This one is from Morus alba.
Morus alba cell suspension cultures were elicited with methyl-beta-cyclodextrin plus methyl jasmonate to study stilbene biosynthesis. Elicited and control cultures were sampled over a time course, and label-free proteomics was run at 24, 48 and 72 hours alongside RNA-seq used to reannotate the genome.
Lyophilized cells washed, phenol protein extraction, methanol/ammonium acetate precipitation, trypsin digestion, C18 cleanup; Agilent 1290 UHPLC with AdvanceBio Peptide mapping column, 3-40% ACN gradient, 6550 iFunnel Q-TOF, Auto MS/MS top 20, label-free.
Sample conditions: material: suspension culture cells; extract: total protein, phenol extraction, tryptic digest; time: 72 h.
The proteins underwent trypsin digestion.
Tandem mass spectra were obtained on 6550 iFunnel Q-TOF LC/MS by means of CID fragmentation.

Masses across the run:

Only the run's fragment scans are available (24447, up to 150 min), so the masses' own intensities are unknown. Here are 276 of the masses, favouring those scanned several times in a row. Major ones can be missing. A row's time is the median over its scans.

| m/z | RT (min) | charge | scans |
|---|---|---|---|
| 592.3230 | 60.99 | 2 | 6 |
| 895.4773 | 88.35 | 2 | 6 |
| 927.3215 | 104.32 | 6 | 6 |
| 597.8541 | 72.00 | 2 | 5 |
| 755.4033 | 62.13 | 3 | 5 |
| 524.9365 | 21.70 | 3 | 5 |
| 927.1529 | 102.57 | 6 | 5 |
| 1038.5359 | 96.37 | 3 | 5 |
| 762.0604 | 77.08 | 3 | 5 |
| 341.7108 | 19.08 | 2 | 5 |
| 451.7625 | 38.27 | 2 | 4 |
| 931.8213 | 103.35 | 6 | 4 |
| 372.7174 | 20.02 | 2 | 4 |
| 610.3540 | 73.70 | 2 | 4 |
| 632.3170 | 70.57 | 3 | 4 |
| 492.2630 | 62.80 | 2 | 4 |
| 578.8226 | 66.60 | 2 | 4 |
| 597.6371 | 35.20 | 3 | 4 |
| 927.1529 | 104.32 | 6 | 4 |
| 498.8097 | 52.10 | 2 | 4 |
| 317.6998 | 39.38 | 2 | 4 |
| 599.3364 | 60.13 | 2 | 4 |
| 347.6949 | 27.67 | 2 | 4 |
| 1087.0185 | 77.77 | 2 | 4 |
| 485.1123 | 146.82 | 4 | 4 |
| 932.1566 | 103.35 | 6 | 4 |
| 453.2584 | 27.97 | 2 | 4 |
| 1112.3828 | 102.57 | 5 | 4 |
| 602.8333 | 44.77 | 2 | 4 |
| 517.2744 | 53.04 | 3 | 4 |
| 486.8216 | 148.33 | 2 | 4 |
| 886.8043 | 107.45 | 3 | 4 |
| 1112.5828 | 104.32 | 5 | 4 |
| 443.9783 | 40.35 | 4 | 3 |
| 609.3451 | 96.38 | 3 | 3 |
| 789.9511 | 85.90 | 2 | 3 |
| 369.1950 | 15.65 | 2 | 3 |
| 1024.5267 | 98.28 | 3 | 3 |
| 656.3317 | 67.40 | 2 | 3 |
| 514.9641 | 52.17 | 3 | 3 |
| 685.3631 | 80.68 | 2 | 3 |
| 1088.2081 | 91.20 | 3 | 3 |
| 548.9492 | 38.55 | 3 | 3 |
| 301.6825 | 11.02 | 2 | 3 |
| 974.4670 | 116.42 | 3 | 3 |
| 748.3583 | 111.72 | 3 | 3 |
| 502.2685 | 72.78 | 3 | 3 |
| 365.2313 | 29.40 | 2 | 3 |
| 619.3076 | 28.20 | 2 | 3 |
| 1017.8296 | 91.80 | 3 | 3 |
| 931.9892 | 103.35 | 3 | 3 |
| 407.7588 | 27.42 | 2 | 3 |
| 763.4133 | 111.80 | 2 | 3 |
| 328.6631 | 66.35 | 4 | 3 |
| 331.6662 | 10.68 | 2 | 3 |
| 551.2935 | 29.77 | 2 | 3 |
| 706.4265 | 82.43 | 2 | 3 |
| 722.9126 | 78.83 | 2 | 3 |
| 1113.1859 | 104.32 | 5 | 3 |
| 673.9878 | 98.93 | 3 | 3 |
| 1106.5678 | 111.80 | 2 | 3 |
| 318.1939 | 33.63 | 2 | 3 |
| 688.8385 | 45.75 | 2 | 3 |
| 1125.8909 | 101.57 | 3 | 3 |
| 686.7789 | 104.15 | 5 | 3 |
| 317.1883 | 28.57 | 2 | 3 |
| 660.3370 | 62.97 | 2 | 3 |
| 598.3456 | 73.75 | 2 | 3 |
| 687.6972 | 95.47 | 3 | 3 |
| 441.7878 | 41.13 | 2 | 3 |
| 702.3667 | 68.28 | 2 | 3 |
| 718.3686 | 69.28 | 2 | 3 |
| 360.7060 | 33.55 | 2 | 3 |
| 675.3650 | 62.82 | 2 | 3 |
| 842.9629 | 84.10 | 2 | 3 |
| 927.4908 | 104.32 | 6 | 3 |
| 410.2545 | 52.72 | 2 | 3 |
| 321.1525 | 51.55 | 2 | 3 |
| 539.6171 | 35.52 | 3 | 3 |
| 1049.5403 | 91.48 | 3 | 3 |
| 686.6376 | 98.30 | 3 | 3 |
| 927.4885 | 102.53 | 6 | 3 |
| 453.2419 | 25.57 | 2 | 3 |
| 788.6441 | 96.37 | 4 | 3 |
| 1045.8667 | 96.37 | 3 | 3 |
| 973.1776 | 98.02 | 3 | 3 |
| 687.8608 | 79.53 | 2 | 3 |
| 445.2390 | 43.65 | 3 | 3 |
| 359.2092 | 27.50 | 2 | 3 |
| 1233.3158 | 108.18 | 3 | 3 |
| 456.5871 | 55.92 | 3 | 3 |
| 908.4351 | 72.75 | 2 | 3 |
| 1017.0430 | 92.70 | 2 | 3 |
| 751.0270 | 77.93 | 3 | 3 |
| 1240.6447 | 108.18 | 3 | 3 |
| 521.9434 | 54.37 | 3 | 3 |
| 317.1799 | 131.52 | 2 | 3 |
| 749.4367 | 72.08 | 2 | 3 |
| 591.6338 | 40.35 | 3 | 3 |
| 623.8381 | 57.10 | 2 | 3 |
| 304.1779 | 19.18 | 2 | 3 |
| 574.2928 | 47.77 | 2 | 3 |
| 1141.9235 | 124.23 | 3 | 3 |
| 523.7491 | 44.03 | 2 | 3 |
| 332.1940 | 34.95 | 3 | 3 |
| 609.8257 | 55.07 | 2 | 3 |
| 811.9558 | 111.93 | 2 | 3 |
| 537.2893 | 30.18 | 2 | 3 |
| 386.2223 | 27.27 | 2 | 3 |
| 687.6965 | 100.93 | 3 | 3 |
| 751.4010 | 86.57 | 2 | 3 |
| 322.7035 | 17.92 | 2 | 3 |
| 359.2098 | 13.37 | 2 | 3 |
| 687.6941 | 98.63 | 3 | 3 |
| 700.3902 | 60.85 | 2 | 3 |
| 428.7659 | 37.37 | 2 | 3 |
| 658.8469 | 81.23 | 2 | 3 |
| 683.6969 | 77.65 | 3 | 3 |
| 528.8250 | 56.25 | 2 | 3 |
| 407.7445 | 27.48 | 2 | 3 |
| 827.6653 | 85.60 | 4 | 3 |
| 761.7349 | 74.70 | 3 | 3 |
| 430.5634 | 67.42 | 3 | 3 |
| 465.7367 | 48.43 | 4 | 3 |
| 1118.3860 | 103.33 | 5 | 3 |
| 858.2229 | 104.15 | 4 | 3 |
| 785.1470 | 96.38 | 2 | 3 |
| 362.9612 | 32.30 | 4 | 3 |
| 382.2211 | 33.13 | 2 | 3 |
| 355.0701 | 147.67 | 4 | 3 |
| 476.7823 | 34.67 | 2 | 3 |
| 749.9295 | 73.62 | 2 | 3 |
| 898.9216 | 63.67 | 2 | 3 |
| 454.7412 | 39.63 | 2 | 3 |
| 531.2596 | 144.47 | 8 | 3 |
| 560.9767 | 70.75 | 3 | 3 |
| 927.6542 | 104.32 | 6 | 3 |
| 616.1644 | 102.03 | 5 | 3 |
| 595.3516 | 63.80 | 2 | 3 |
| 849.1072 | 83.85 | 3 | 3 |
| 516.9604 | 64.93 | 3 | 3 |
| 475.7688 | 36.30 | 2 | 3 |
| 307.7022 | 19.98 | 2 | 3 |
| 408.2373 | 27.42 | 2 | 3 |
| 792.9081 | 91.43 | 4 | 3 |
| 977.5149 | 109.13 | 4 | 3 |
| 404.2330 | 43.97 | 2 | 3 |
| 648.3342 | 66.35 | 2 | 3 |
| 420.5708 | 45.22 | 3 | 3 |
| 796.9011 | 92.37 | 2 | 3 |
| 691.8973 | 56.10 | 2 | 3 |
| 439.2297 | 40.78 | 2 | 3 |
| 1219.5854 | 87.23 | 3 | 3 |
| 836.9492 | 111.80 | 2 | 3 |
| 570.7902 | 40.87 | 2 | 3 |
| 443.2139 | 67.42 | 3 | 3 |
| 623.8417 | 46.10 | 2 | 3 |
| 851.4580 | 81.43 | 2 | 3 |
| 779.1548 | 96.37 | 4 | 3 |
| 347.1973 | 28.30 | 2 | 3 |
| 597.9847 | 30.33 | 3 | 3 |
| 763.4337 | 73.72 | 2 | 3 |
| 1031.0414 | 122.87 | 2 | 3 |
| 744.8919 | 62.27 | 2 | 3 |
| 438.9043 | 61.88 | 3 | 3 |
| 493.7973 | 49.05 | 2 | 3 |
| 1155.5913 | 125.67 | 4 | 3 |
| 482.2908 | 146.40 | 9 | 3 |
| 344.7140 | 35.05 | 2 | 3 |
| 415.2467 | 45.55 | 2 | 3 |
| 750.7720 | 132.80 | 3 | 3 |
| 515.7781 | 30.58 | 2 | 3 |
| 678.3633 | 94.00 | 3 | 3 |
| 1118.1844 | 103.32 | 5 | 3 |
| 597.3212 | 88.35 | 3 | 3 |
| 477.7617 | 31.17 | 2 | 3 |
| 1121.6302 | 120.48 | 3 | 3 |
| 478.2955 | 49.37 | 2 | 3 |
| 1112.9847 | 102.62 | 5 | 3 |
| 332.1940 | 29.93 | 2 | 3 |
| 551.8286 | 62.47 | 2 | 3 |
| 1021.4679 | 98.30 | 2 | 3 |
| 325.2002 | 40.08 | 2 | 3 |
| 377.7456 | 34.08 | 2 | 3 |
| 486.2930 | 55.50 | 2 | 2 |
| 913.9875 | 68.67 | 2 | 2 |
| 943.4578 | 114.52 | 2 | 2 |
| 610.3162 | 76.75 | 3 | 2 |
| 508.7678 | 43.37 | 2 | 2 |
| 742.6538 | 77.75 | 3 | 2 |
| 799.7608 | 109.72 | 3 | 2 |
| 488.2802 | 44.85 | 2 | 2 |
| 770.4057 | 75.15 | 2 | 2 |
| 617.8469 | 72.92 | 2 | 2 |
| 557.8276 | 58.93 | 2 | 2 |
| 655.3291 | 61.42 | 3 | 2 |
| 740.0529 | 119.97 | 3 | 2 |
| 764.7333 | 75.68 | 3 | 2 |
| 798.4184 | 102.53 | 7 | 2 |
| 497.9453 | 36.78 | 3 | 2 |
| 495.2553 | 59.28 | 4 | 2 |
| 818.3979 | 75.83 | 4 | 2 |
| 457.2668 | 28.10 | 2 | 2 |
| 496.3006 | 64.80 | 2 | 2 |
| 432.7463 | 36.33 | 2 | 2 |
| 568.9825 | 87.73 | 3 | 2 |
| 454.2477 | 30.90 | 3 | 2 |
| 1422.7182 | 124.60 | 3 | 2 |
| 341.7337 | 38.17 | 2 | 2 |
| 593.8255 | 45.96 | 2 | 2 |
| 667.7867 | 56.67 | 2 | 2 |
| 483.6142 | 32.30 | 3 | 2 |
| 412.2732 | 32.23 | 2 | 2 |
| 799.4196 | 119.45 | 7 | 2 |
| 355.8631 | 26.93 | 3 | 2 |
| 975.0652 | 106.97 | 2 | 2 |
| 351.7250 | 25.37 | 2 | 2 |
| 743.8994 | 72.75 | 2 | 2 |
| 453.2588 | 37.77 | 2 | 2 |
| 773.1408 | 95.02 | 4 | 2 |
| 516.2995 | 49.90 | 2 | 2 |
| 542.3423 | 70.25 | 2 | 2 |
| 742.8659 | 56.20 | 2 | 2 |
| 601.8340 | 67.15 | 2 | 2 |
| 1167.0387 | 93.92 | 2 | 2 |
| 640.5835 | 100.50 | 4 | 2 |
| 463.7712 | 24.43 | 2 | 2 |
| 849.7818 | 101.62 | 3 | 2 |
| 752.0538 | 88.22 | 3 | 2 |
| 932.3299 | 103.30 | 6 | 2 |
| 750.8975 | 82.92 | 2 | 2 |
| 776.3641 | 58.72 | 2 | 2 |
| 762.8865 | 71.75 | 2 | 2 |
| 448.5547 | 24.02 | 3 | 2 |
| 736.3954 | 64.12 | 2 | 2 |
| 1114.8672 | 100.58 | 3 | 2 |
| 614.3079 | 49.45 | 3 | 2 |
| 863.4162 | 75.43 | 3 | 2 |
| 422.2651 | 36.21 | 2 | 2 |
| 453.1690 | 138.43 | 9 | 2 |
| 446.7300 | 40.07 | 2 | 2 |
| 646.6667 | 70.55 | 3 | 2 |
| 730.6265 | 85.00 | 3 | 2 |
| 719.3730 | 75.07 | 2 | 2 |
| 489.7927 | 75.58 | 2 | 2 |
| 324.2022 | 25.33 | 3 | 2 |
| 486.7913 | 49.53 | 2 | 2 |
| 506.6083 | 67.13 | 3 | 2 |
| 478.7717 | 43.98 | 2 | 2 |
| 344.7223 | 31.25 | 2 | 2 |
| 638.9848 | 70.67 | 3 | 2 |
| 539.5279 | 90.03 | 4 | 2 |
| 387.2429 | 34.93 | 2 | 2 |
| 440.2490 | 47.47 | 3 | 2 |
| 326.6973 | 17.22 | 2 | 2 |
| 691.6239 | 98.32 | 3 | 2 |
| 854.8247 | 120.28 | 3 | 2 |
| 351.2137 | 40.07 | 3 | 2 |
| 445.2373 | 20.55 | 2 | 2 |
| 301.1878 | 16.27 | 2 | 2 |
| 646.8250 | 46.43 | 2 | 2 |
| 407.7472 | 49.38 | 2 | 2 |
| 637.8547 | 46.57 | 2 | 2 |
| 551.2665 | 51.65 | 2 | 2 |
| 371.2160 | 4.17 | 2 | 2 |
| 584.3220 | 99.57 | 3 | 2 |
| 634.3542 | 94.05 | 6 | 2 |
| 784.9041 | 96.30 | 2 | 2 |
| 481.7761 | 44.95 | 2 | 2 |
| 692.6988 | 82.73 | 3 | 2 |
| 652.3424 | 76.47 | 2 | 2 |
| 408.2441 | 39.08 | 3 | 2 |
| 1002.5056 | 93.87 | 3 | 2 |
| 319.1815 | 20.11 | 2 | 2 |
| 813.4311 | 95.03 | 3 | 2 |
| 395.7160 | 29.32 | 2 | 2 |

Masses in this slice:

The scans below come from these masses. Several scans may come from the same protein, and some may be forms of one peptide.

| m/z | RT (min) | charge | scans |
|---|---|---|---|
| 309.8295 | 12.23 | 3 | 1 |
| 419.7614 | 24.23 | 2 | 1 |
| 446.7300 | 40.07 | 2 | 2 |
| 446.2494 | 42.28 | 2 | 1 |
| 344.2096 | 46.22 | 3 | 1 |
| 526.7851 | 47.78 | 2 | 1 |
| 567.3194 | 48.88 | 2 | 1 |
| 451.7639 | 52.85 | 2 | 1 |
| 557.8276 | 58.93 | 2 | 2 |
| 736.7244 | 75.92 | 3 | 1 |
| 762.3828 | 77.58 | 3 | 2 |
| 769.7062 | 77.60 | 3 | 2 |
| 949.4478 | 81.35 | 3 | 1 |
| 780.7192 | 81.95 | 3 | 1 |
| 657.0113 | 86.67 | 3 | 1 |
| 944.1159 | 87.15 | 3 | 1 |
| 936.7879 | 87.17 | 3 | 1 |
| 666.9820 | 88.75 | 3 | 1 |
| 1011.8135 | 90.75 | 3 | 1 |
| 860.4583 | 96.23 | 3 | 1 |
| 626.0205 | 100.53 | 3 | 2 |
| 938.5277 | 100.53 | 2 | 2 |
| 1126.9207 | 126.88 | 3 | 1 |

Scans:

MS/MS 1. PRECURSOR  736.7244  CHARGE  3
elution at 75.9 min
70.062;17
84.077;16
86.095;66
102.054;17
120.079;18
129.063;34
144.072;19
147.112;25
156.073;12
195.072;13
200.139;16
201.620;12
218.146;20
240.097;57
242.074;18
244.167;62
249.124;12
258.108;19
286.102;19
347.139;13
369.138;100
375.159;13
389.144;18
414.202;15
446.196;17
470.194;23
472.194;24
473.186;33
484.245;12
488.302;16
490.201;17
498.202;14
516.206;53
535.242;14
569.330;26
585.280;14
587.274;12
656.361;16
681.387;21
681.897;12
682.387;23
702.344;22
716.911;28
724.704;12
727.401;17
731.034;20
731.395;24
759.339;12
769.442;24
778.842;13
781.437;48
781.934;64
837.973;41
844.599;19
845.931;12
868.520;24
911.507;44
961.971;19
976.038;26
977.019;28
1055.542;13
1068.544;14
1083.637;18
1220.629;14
Peak assignments: -
Candidate: no reliable match

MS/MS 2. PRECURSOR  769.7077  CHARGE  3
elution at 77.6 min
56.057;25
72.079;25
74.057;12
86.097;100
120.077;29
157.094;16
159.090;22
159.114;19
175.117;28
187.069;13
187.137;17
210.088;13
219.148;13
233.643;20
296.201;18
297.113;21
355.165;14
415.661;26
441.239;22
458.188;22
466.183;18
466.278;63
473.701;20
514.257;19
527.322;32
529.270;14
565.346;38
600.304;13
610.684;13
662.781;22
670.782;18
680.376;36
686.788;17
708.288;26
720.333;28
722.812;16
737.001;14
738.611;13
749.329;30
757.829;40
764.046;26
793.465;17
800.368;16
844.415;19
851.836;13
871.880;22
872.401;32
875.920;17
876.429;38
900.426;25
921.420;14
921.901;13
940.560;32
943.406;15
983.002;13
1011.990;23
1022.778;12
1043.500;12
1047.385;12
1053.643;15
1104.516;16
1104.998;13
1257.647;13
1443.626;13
Peak assignments: -
Candidate: not identified

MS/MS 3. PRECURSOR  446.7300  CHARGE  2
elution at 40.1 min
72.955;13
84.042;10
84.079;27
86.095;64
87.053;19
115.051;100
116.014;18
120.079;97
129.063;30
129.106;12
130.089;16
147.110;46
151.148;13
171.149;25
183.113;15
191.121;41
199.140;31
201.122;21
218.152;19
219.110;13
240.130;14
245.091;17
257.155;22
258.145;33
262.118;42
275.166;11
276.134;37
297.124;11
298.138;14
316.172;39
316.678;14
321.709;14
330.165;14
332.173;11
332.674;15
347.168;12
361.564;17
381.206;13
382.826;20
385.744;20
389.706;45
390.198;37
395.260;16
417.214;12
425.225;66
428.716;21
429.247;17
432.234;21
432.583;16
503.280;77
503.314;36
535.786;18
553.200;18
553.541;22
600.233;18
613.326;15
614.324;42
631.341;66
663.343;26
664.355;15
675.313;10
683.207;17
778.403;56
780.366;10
Peak assignments: -
Candidate: unidentified

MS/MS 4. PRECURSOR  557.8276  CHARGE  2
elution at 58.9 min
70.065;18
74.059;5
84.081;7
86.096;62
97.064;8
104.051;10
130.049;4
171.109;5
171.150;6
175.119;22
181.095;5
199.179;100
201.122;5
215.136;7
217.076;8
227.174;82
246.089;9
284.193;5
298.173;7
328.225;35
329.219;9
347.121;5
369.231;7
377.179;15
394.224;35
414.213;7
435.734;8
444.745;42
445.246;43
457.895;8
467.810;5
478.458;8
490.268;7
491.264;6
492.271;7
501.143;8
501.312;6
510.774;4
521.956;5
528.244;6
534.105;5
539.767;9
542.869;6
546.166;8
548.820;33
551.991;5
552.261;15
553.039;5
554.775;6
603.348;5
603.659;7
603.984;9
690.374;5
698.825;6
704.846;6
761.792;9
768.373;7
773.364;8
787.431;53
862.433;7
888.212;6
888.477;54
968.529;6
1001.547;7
Peak assignments: y1 +R (175.12); y3 +SD (377.18); y4 +L (490.27); y5 +I (603.35); y6 +S (690.37); y7 +P (787.43); y7²⁺ (394.22); y8 +T (888.48); y8²⁺ (444.75); y9 +I (1001.55); b2 +LI (227.17); b3 +T (328.23); y8-H2O²⁺ (435.73); y9-H2O²⁺ (492.27); a2 (199.18); parent-H2O²⁺ (548.82); SI internal (201.12); imm P (70.07); imm L/I (86.10); y8²⁺ 13C (445.25)
Candidate: LITPSILSDR (high, 99%)
Source protein: 40S ribosomal protein S25 (L484_008757, W9SFQ2, Morus notabilis)

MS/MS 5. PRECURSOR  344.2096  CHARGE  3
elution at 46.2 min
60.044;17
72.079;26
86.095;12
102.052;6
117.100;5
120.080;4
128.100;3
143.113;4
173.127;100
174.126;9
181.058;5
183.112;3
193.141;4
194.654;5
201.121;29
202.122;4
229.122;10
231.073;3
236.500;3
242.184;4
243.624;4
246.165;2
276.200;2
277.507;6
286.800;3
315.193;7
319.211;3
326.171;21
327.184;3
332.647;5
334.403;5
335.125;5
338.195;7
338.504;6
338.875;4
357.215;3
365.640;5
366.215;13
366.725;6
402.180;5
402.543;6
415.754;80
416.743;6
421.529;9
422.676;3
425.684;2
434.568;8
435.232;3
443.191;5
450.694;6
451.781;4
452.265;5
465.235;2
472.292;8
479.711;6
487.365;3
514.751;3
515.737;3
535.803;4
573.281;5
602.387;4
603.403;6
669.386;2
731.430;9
Peak assignments: y4 (487.37); y5 +D (602.39); y6 +E (731.43); y6²⁺ (366.22); y7²⁺ +V (415.75); y8²⁺ +L (472.29); b2 +SL (201.12); y6-H2O²⁺ (357.22); b2-H2O (183.11); a1 (60.04); a2 (173.13); LK internal (242.18); imm V (72.08); imm L/I (86.10)
Candidate: SLVEDVLKK (fairly high, 95%)
Source protein: Probable voltage-gated potassium channel subunit beta (L484_017907, W9R938, Morus notabilis)

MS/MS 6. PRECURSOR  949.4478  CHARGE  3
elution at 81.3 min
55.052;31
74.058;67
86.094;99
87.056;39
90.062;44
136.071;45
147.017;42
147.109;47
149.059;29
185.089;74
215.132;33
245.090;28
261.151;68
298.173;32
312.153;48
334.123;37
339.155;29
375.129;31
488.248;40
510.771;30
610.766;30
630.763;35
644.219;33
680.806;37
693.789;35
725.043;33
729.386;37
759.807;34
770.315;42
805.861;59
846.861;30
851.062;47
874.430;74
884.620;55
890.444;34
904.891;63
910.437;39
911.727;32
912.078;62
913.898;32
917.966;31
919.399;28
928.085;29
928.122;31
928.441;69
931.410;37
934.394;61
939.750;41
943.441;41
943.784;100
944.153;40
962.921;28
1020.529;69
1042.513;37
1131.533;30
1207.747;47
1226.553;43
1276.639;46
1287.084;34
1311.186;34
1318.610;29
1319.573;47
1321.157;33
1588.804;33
Peak assignments: y3 +GGK (261.15); y10 (1020.53); y10²⁺ (510.77); y24²⁺ (1226.55); y26²⁺ +SP (1318.61); b3 +LPS (298.17); parent-H2O³⁺ (943.44); parent-NH3³⁺ (943.78); imm L/I (86.09)
Candidate: LPSPM[Oxidation]GESAVDC[Carbamidomethyl]GSLSSLPDVSFTIGGK and a sodium ion in place of a proton (+21.982 Da), position not fixed by the fragments (very low, 25%)
Source protein: Aspartic proteinase (L484_008067, W9RRG4, Morus notabilis), if the peptide is right

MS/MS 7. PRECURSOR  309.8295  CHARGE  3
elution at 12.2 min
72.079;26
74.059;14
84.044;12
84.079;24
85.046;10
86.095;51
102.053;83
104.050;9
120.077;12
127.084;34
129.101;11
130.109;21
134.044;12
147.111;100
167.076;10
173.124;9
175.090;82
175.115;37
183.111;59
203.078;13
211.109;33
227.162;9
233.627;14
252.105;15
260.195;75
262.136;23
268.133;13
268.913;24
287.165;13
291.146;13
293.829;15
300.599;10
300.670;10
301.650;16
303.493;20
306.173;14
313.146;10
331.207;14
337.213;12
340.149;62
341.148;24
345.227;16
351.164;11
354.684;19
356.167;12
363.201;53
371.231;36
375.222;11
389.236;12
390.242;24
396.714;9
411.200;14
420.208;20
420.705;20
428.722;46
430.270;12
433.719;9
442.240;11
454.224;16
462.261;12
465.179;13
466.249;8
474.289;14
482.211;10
Peak assignments: y1 +K (147.11); y1²⁺ (74.06); y2 +D (262.14); y3 +I (375.22); y4 +V (474.29); y5²⁺ +H (306.17); y6²⁺ +N (363.20); y7²⁺ +M (428.72); y1-H2O (129.10); y6-NH3²⁺ (354.68); y7-NH3²⁺ (420.21); a2 (175.09); MNHV internal (482.21); imm V (72.08); imm K-NH3 (84.08); imm L/I (86.10); imm M (104.05)
Candidate: AMNHVIDK (high, 99%)
Source protein: Probable voltage-gated potassium channel subunit beta (L484_017907, W9R938, Morus notabilis)

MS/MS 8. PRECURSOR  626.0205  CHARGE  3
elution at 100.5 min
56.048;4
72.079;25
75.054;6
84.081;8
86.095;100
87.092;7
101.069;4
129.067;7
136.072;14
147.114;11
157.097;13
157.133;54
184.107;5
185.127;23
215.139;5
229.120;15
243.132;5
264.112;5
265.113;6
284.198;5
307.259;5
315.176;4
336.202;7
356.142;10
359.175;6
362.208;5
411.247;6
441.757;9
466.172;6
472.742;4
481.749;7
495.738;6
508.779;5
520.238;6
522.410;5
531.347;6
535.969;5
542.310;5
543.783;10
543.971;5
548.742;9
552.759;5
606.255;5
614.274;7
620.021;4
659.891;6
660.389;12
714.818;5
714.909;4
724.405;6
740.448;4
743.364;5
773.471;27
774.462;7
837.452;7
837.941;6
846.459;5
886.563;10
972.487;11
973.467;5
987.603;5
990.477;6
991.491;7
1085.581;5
Peak assignments: y1 +K (147.11); y5 (531.35); y6 +E (660.39); y7 +I (773.47); y8 +I (886.56); y9 +T (987.60); y15²⁺ (846.46); b2 +AI (185.13); b3 +V (284.20); b9 (990.48); y15-H2O²⁺ (837.45); y15-NH3²⁺ (837.94); b7-H2O (743.36); b9-NH3 (973.47); a2 (157.13); TI internal (215.14); IE internal (243.13); VEQY internal (520.24); imm V (72.08); imm K-NH3 (84.08); imm L/I (86.10); imm Y (136.07)
Candidate: AIVEQYGQTIIESLLAK (high, 99%)
Source protein: Aspartic proteinase (L484_008067, W9RRG4, Morus notabilis)

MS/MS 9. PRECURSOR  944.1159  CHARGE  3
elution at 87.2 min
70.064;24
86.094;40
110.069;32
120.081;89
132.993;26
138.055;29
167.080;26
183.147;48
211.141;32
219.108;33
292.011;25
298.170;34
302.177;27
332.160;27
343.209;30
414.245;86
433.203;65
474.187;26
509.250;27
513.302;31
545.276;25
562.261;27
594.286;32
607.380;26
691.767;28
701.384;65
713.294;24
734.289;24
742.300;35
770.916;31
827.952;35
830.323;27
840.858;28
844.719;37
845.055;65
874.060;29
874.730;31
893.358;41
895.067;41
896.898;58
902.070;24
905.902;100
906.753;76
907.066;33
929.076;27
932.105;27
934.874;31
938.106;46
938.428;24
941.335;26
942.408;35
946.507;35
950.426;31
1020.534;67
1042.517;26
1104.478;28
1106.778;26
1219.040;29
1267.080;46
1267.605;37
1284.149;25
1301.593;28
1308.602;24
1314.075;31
Peak assignments: y10 (1020.53); y25²⁺ (1267.08); y25³⁺ (845.06); b2 +LP (211.14); y26-H2O²⁺ (1301.59); a2 (183.15); parent-H2O³⁺ (938.11); parent-NH3³⁺ (938.43); imm P (70.06); imm L/I (86.09); imm F (120.08)
Candidate: LPSPMGESAVDC[Carbamidomethyl]GSLSSLPDVSFTIGGK plus a sodium ion in place of a proton (+21.982 Da), site not determined (low, 40%)
Source protein: Aspartic proteinase (L484_008067, W9RRG4, Morus notabilis), if the peptide is right

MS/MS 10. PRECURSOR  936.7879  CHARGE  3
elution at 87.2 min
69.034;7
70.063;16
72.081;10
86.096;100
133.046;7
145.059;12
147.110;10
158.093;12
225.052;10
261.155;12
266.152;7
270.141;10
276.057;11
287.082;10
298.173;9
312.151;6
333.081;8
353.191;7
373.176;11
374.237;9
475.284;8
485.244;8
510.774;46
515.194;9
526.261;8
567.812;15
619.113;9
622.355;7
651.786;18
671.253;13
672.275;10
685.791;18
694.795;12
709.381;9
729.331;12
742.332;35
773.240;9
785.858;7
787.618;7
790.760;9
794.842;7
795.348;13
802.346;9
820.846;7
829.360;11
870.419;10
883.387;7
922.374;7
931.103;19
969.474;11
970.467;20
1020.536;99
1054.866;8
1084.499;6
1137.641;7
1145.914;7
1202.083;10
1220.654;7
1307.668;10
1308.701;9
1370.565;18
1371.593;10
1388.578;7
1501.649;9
Peak assignments: y3 +GGK (261.16); y4 +I (374.24); y5 +T (475.28); y6 +F (622.36); y7 +S (709.38); y10 +PDV (1020.54); y10²⁺ (510.77); y12 +SL (1220.65); y13 +S (1307.67); b3 +LPS (298.17); b5 +PM (526.26); b9 (870.42); b10 +V (969.47); b11 +D (1084.50); b14 +C[Carbamidomethyl]GS (1388.58); b15 +L (1501.65); b14-H2O (1370.57); parent-NH3³⁺ (931.10); GS internal (145.06); imm P (70.06); imm V (72.08); imm L/I (86.10)
Candidate: LPSPMGESAVDC[Carbamidomethyl]GSLSSLPDVSFTIGGK (high, 99%)
Source protein: Aspartic proteinase (L484_008067, W9RRG4, Morus notabilis)

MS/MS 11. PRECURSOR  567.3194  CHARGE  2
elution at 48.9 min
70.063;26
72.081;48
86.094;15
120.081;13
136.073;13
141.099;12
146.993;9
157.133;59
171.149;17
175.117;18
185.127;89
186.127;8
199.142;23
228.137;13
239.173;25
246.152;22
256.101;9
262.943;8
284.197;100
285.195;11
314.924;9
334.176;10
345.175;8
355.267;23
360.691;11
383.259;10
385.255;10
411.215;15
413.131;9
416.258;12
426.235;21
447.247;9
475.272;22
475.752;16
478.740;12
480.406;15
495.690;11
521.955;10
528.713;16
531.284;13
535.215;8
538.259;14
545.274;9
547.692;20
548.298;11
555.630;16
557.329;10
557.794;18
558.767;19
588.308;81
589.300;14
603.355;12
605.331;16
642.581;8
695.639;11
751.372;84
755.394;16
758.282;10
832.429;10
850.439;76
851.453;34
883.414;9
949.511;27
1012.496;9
Peak assignments: y1 +R (175.12); y2 +A (246.15); y4 +GL (416.26); y5 +D (531.28); y6 +G (588.31); y7 +Y (751.37); y8 +V (850.44); y9 +V (949.51); b2 +AL (185.13); b3 +V (284.20); b4 +V (383.26); b6 +YG (603.36); y8-H2O (832.43); a2 (157.13); a4 (355.27); VV-CO internal (171.15); VV internal (199.14); imm V (72.08); imm L/I (86.09); imm Y (136.07)
Candidate: ALVVYGDGLAR (high, 99%)
Source protein: Uncharacterized protein (L484_019511, W9RBP9, Morus notabilis)

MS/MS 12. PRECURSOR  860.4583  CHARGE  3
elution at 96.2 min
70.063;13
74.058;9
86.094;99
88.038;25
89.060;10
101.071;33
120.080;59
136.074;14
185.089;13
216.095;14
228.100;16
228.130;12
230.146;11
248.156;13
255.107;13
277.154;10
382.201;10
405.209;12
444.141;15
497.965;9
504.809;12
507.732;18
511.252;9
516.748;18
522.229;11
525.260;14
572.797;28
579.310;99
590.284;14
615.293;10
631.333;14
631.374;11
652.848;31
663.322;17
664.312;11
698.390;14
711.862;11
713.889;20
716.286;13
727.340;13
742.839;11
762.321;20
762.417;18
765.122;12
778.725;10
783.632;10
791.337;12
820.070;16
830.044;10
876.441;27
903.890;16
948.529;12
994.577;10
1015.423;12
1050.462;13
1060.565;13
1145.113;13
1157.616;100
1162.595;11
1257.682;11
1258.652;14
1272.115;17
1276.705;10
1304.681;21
Peak assignments: y2 +TK (248.16); y6 (663.32); y8 +NV (876.44); y10 +AI (1060.57); y11 +P (1157.62); y11²⁺ (579.31); y12 +F (1304.68); y12²⁺ (652.85); b2 +LY (277.15); b3 +Q (405.21); b5 +MQ (664.31); b10 (1162.60); y2-H2O (230.15); b11-H2O (1257.68); b11-NH3 (1258.65); imm P (70.06); imm L/I (86.09); imm Q (101.07); imm F (120.08); imm Y (136.07)
Candidate: LYQMQINGTLLFPAINVNDSVTK (fairly high, 90%)
Source protein: Adenosylhomocysteinase (L484_026840, W9R5W4, Morus notabilis)

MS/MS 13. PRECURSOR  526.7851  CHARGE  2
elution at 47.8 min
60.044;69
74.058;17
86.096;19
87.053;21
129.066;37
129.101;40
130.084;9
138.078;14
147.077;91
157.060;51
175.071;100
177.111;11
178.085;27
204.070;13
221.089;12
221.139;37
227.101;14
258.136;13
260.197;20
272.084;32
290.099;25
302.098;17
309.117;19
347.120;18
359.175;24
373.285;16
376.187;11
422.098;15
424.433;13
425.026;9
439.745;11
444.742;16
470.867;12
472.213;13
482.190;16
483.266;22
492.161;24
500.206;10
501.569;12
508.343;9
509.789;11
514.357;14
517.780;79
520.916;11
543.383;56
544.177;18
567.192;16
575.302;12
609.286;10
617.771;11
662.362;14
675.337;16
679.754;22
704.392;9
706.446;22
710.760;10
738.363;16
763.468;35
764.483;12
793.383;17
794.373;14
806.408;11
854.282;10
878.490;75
Peak assignments: y2 +IK (260.20); y3 +L (373.29); y5 +GI (543.38); y6 +Y (706.45); y7 +G (763.47); y8 +D (878.49); y8²⁺ (439.75); y9²⁺ +S (483.27); b2 +SS (175.07); b3 +D (290.10); b4 +G (347.12); b8 (793.38); y1-H2O (129.10); y1-NH3 (130.08); b2-H2O (157.06); b3-H2O (272.08); a1 (60.04); a2 (147.08); parent-H2O²⁺ (517.78); GY internal (221.09); imm L/I (86.10)
Candidate: SSDGYGILIK (high, 99%)
Source protein: PLAT domain-containing protein (L484_003952, W9RJ27, Morus notabilis)

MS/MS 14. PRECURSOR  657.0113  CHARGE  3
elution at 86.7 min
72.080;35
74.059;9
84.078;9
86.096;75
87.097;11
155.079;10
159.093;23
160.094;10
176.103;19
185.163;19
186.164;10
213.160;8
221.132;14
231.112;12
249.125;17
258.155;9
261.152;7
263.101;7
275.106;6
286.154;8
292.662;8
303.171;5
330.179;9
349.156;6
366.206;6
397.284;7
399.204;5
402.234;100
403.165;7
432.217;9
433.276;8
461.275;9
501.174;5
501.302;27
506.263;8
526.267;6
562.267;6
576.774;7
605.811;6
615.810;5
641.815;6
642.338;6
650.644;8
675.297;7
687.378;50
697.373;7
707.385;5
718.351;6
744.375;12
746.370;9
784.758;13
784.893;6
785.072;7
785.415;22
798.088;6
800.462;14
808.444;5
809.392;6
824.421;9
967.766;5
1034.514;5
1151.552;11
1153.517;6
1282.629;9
Peak assignments: y4 (402.23); y5 +V (501.30); y6 +W (687.38); y7 +L (800.46); b2 +FT (249.13); b4 +VI (461.28); b7 +FDT (824.42); b12 (1282.63); b2-H2O (231.11); b3-H2O (330.18); b11-H2O (1151.55); a2 (221.13); VI-CO internal (185.16); VI internal (213.16); FD internal (263.10); WV internal (286.15); imm V (72.08); imm T (74.06); imm L/I (86.10); imm W (159.09)
Candidate: FTVIFDTGSSNLWVPSAK (fairly high, 90%)
Source protein: Aspartic proteinase (L484_008067, W9RRG4, Morus notabilis)

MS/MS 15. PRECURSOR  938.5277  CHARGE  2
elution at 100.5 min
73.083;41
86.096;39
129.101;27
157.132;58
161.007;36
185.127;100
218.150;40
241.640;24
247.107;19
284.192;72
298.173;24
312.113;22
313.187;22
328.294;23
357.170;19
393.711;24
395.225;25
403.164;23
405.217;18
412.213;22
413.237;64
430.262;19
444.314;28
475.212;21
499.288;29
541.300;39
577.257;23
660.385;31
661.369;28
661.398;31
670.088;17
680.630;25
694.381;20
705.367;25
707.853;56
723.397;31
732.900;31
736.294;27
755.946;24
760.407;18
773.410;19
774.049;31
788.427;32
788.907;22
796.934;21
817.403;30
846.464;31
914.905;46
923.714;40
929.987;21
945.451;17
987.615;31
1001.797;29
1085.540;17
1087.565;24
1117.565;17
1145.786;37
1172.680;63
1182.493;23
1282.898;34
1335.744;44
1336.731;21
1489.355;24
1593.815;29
The same neutral mass as scan 8, in a different charge state and at about the same time. Shared peaks include scan 8's b2, b3, y6, y9 and y15²⁺.
Peak assignments: y2 +AK (218.15); y4 +LL (444.31); y6 +ES (660.39); y9 +TII (987.62); y11 +GQ (1172.68); y12 +Y (1335.74); y14²⁺ +EQ (796.93); y15²⁺ +V (846.46); b2 +AI (185.13); b3 +V (284.19); b4 +E (413.24); b5 +Q (541.30); y1-H2O (129.10); y13-H2O²⁺ (723.40); y14-NH3²⁺ (788.43); b4-H2O (395.23); b10-H2O (1085.54); a2 (157.13); imm L/I (86.10)
Candidate: AIVEQYGQTIIESLLAK (high, 99%)
Source protein: Aspartic proteinase (L484_008067, W9RRG4, Morus notabilis)

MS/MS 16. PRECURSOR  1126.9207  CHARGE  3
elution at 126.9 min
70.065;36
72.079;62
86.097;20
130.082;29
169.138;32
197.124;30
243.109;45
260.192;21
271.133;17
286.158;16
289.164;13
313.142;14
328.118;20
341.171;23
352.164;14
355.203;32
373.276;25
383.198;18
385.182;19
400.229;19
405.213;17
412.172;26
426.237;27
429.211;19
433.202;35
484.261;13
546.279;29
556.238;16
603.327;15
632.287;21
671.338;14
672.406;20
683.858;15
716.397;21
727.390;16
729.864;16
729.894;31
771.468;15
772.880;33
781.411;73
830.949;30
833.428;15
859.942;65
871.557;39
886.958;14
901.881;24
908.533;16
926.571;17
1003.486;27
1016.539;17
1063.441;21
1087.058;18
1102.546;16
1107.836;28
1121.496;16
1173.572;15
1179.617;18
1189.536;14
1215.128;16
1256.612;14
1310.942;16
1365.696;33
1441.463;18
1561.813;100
Peak assignments: y2 +LK (260.19); y3 +L (373.28); y6 +NQG (672.41); y7 +V (771.47); y9 +NM (1016.54); y10 +Y (1179.62); y11 +W (1365.70); y13 +PV (1561.81); y13²⁺ (781.41); y14²⁺ +V (830.95); b4 (433.20); b7 +LGL (716.40); a4 (405.21); GNA internal (243.11); imm P (70.07); imm V (72.08); imm L/I (86.10)
Candidate: FDGILGLGFQEISVGNAVPVWYNMVNQGLLK (fairly high, 90%)
Source protein: Aspartic proteinase (L484_008067, W9RRG4, Morus notabilis)

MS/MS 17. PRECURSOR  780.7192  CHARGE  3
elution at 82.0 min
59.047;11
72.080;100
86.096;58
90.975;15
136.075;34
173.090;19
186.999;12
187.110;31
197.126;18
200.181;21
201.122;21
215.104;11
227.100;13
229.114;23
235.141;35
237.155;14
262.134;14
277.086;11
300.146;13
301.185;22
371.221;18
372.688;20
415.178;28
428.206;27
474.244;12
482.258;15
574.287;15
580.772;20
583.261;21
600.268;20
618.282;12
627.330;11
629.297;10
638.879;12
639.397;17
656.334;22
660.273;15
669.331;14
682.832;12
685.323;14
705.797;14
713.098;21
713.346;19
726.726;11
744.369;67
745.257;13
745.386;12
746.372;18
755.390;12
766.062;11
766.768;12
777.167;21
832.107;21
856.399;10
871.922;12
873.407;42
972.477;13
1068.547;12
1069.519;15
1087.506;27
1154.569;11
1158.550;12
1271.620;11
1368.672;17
Peak assignments: y3 +GPK (301.19); y7 (744.37); y7²⁺ (372.69); y8 +E (873.41); y9 +V (972.48); y10 +D (1087.51); y11 +A (1158.55); y12 +L (1271.62); b5 (600.27); b6 +L (713.35); b9 +ELN (1069.52); b12 +LAD (1368.67); y6-H2O (629.30); y8-NH3 (856.40); y8-H2O²⁺ (428.21); a2 (235.14); DV internal (215.10); EP internal (227.10); ADVE internal (415.18); imm V (72.08); imm L/I (86.10); imm Y (136.08)
Candidate: VYSSYLELNLADVEPC[Carbamidomethyl]VSGPK (low, 40%)

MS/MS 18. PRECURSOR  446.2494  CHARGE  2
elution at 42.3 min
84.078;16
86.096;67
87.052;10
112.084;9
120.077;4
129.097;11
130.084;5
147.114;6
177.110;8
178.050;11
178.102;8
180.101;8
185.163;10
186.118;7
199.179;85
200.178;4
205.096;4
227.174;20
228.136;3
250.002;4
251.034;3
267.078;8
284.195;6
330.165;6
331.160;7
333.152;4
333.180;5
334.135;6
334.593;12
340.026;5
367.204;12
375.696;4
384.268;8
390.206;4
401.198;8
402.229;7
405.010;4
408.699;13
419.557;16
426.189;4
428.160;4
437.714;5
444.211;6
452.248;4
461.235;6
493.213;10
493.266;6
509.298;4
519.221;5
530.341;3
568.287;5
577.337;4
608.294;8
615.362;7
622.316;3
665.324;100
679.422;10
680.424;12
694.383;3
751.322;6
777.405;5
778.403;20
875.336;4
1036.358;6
Peak assignments: y1 +K (147.11); y3 +EG (333.18); y4 +Q (461.24); y5 +F (608.29); y6 +G (665.32); y7 +L (778.40); b2 +LL (227.17); b3 +G (284.20); y1-NH3 (130.08); y4-NH3 (444.21); a2 (199.18); GF internal (205.10); GFQ internal (333.15); imm L/I (86.10)
Candidate: LLGFQEGK (high, 99%)
Source protein: Uncharacterized protein (L484_019511, W9RBP9, Morus notabilis)

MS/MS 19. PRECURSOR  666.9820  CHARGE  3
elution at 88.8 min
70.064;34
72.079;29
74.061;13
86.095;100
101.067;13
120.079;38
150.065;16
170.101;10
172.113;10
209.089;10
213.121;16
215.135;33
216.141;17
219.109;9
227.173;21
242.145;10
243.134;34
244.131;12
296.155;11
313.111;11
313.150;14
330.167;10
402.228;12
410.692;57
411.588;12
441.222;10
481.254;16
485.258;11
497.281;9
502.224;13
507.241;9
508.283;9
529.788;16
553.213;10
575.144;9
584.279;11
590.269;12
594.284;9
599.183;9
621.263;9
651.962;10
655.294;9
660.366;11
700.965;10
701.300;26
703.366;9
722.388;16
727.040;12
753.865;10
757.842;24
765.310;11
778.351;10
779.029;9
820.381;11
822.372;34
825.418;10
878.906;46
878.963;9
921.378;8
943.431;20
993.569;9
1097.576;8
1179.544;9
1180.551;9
Peak assignments: y4 (553.21); y7 +PGL (820.38); y7²⁺ (410.69); y10²⁺ +VEM (590.27); y12²⁺ +AE[Cation:Na] (701.30); y13²⁺ +L (757.84); y14²⁺ +E (822.37); y15²⁺ +I (878.91); y16²⁺ +E (943.43); b2 +LE (243.13); b4 +IE (485.26); b10 (1179.54); a2 (215.14); imm P (70.06); imm V (72.08); imm L/I (86.10); b10 13C (1180.55)
Candidate: LEIELAEVEMPGLMSC[Carbamidomethyl]R and a sodium ion in place of a proton (+21.982 Da), position not fixed by the fragments (fairly high, 90%)
Source protein: Adenosylhomocysteinase (L484_026840, W9R5W4, Morus notabilis)

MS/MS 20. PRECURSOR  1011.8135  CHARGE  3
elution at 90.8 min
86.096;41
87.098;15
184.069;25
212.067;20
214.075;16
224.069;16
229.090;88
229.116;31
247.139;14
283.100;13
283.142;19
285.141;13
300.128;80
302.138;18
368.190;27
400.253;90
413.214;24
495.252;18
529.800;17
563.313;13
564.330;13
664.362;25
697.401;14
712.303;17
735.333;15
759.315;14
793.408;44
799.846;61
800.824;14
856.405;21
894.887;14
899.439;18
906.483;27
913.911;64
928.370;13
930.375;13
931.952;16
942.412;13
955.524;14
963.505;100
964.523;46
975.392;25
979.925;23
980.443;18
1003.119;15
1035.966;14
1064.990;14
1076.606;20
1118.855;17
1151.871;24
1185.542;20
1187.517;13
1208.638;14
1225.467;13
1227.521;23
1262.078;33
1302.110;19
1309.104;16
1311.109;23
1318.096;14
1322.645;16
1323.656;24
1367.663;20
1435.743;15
Peak assignments: y4 (400.25); y5 +Y (563.31); y6 +T (664.36); y7 +E (793.41); y8 +L (906.48); y9 +G (963.51); y10 +L (1076.61); y12 +DM (1322.65); y13 +I (1435.74); y23²⁺ (1311.11); y24²⁺ +I (1367.66); b2 +NN (229.09); b3 +A (300.13); b4 +I (413.21); b8 (899.44); b13²⁺ (735.33); b14²⁺ +E (799.85); b15²⁺ +I (856.41); b16²⁺ +D (913.91); b18²⁺ +ML (1035.97); b21²⁺ +GLE (1185.54); y10-H2O²⁺ (529.80); y23-H2O²⁺ (1302.11); b2-NH3 (212.07); b3-NH3 (283.10); b5-NH3 (495.25); b23-NH3²⁺ (1309.10); ID internal (229.12); imm L/I (86.10); y12 13C (1323.66)
Candidate: NNAIVC[Carbamidomethyl]NIGHFDNEIDMLGLETYPGVK (fairly high, 90%)
Source protein: Adenosylhomocysteinase (L484_026840, W9R5W4, Morus notabilis)

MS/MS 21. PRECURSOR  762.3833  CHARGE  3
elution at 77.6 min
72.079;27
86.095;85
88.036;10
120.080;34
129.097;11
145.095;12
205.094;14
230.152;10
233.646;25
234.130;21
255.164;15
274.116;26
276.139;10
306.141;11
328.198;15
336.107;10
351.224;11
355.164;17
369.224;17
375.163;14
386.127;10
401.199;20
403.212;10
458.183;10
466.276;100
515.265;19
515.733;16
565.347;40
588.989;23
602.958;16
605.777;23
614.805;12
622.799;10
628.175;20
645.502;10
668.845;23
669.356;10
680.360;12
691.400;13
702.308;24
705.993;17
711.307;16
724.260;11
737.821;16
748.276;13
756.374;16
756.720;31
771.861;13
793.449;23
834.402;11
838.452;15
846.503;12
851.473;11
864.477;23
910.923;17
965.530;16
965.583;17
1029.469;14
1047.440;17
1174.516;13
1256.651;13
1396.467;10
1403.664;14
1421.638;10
Peak assignments: y3 +PPR (369.22); y4 +P (466.28); y4²⁺ (233.65); y5 +V (565.35); y6 +D (680.36); y7 +L (793.45); y8 +A (864.48); y9 +T (965.53); y12 +SGF (1256.65); b5 (458.18); b10 (1029.47); b14 (1421.64); parent-H2O³⁺ (756.37); GFT internal (306.14); TALD internal (401.20); imm V (72.08); imm L/I (86.10); imm F (120.08)
Candidate: VGEGDVAQC[Carbamidomethyl]ISGFTALDVPPPR (fairly high, 90%)
Source protein: Aspartic proteinase (L484_008067, W9RRG4, Morus notabilis)

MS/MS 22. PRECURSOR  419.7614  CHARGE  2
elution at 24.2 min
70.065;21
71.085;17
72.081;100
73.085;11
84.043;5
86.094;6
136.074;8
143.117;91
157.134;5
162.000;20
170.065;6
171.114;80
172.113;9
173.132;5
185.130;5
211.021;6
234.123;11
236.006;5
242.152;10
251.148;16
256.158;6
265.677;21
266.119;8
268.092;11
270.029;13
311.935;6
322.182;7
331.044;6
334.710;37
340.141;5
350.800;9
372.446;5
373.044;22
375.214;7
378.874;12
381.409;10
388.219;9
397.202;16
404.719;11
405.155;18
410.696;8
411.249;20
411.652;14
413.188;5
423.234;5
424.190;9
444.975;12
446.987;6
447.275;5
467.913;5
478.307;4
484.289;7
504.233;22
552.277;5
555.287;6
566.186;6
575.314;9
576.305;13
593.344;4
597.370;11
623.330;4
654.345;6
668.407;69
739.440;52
Peak assignments: y4 (484.29); y5 +L (597.37); y6 +A (668.41); y6²⁺ (334.71); y7 +A (739.44); b2 +VA (171.11); b3 +A (242.15); a2 (143.12); parent-NH3²⁺ (411.25); AL-CO internal (157.13); AL internal (185.13); imm V (72.08); imm L/I (86.09); imm V 13C (73.09)
Candidate: VAALHLSK (fairly high, 85%)
Source protein: Adenosylhomocysteinase (L484_026840, W9R5W4, Morus notabilis)

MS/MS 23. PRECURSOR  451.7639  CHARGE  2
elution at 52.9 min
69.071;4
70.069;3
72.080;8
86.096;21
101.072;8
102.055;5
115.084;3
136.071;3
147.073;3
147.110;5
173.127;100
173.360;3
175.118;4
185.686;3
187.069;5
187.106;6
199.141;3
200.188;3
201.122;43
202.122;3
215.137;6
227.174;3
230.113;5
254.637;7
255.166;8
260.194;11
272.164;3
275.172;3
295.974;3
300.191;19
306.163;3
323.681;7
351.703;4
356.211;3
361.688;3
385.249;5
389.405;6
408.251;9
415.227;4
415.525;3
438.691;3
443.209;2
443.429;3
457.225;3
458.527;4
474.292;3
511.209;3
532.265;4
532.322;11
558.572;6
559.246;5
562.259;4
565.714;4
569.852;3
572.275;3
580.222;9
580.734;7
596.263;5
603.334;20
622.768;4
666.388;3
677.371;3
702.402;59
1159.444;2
Against scan 5, the neutral mass is about 128.09 Da lighter. The peaks in common include scan 5's b2. Shifted by that mass, divided by the ion's charge: scan 5's y5 to 474.29 (y4 here), y6 to 603.33 (y5 here), y7²⁺ to 351.70 (y6²⁺ here), y8²⁺ to 408.25 (y7²⁺ here).
Peak assignments: y1 +K (147.11); y2 +L (260.19); y4 +DV (474.29); y5 +E (603.33); y6 +V (702.40); y6²⁺ (351.70); y7²⁺ +L (408.25); b2 +SL (201.12); b3 +V (300.19); a2 (173.13); imm V (72.08); imm L/I (86.10); imm E (102.06)
Candidate: SLVEDVLK (fairly high, 95%)
Source protein: Probable voltage-gated potassium channel subunit beta (L484_017907, W9R938, Morus notabilis)

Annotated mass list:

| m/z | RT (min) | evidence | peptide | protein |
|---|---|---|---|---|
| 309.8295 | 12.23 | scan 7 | AMNHVIDK | Probable voltage-gated potassium channel subunit beta (W9R938) |
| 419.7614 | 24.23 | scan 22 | VAALHLSK | Adenosylhomocysteinase (W9R5W4) |
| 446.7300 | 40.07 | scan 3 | unassigned | - |
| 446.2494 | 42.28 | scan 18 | LLGFQEGK | Uncharacterized protein (W9RBP9) |
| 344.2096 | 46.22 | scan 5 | SLVEDVLKK | Probable voltage-gated potassium channel subunit beta (W9R938) |
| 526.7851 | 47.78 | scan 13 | SSDGYGILIK | PLAT domain-containing protein (W9RJ27) |
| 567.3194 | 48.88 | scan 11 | ALVVYGDGLAR | Uncharacterized protein (W9RBP9) |
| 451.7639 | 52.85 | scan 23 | SLVEDVLK | Probable voltage-gated potassium channel subunit beta (W9R938) |
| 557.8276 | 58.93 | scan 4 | LITPSILSDR | 40S ribosomal protein S25 (W9SFQ2) |
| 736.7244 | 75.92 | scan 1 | unassigned | - |
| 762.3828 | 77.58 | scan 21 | VGEGDVAQC[Carbamidomethyl]ISGFTALDVPPPR | Aspartic proteinase (W9RRG4) |
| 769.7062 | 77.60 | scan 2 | unassigned | - |
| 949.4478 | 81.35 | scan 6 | LPSPM[Oxidation]GESAVDC[Carbamidomethyl]GSLSSLPDVSFTIGGK, carrying a sodium ion in place of a proton (+21.982 Da) at an undetermined site (only a guess) | Aspartic proteinase (W9RRG4), if the peptide is right |
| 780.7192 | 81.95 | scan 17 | VYSSYLELNLADVEPC[Carbamidomethyl]VSGPK (only a guess) | - |
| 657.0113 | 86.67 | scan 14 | FTVIFDTGSSNLWVPSAK | Aspartic proteinase (W9RRG4) |
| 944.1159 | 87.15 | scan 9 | LPSPMGESAVDC[Carbamidomethyl]GSLSSLPDVSFTIGGK, carrying a sodium ion in place of a proton (+21.982 Da) at an undetermined site (only a guess) | Aspartic proteinase (W9RRG4), if the peptide is right |
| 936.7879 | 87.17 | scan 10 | LPSPMGESAVDC[Carbamidomethyl]GSLSSLPDVSFTIGGK | Aspartic proteinase (W9RRG4) |
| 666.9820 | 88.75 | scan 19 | LEIELAEVEMPGLMSC[Carbamidomethyl]R, carrying a sodium ion in place of a proton (+21.982 Da) at an undetermined site | Adenosylhomocysteinase (W9R5W4) |
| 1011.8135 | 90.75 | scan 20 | NNAIVC[Carbamidomethyl]NIGHFDNEIDMLGLETYPGVK | Adenosylhomocysteinase (W9R5W4) |
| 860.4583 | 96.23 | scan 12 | LYQMQINGTLLFPAINVNDSVTK | Adenosylhomocysteinase (W9R5W4) |
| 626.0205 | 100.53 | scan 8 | AIVEQYGQTIIESLLAK | Aspartic proteinase (W9RRG4) |
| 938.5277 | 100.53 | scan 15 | AIVEQYGQTIIESLLAK | Aspartic proteinase (W9RRG4) |
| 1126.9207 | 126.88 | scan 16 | FDGILGLGFQEISVGNAVPVWYNMVNQGLLK | Aspartic proteinase (W9RRG4) |

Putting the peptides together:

- Scans 5, 7 and 23: 3 peptides of Probable voltage-gated potassium channel subunit beta (L484_017907, W9R938, Morus notabilis). These scans cover residues 136-143 and 242-250 of its 399 residues.
- Scans 8, 10, 14, 15, 16 and 21: 5 peptides of Aspartic proteinase (L484_008067, W9RRG4, Morus notabilis). These scans cover residues 103-120, 194-224, 327-343, 422-449 and 462-483 of its 514 residues. Scans 6 and 9 may belong here too.
- Scans 11 and 18: 2 peptides of Uncharacterized protein (L484_019511, W9RBP9, Morus notabilis). These scans cover residues 8-18 and 140-147 of its 311 residues.
- Scans 12, 19, 20 and 22: 4 peptides of Adenosylhomocysteinase (L484_026840, W9R5W4, Morus notabilis). These scans cover residues 27-43, 213-235, 341-367 and 447-454 of its 485 residues.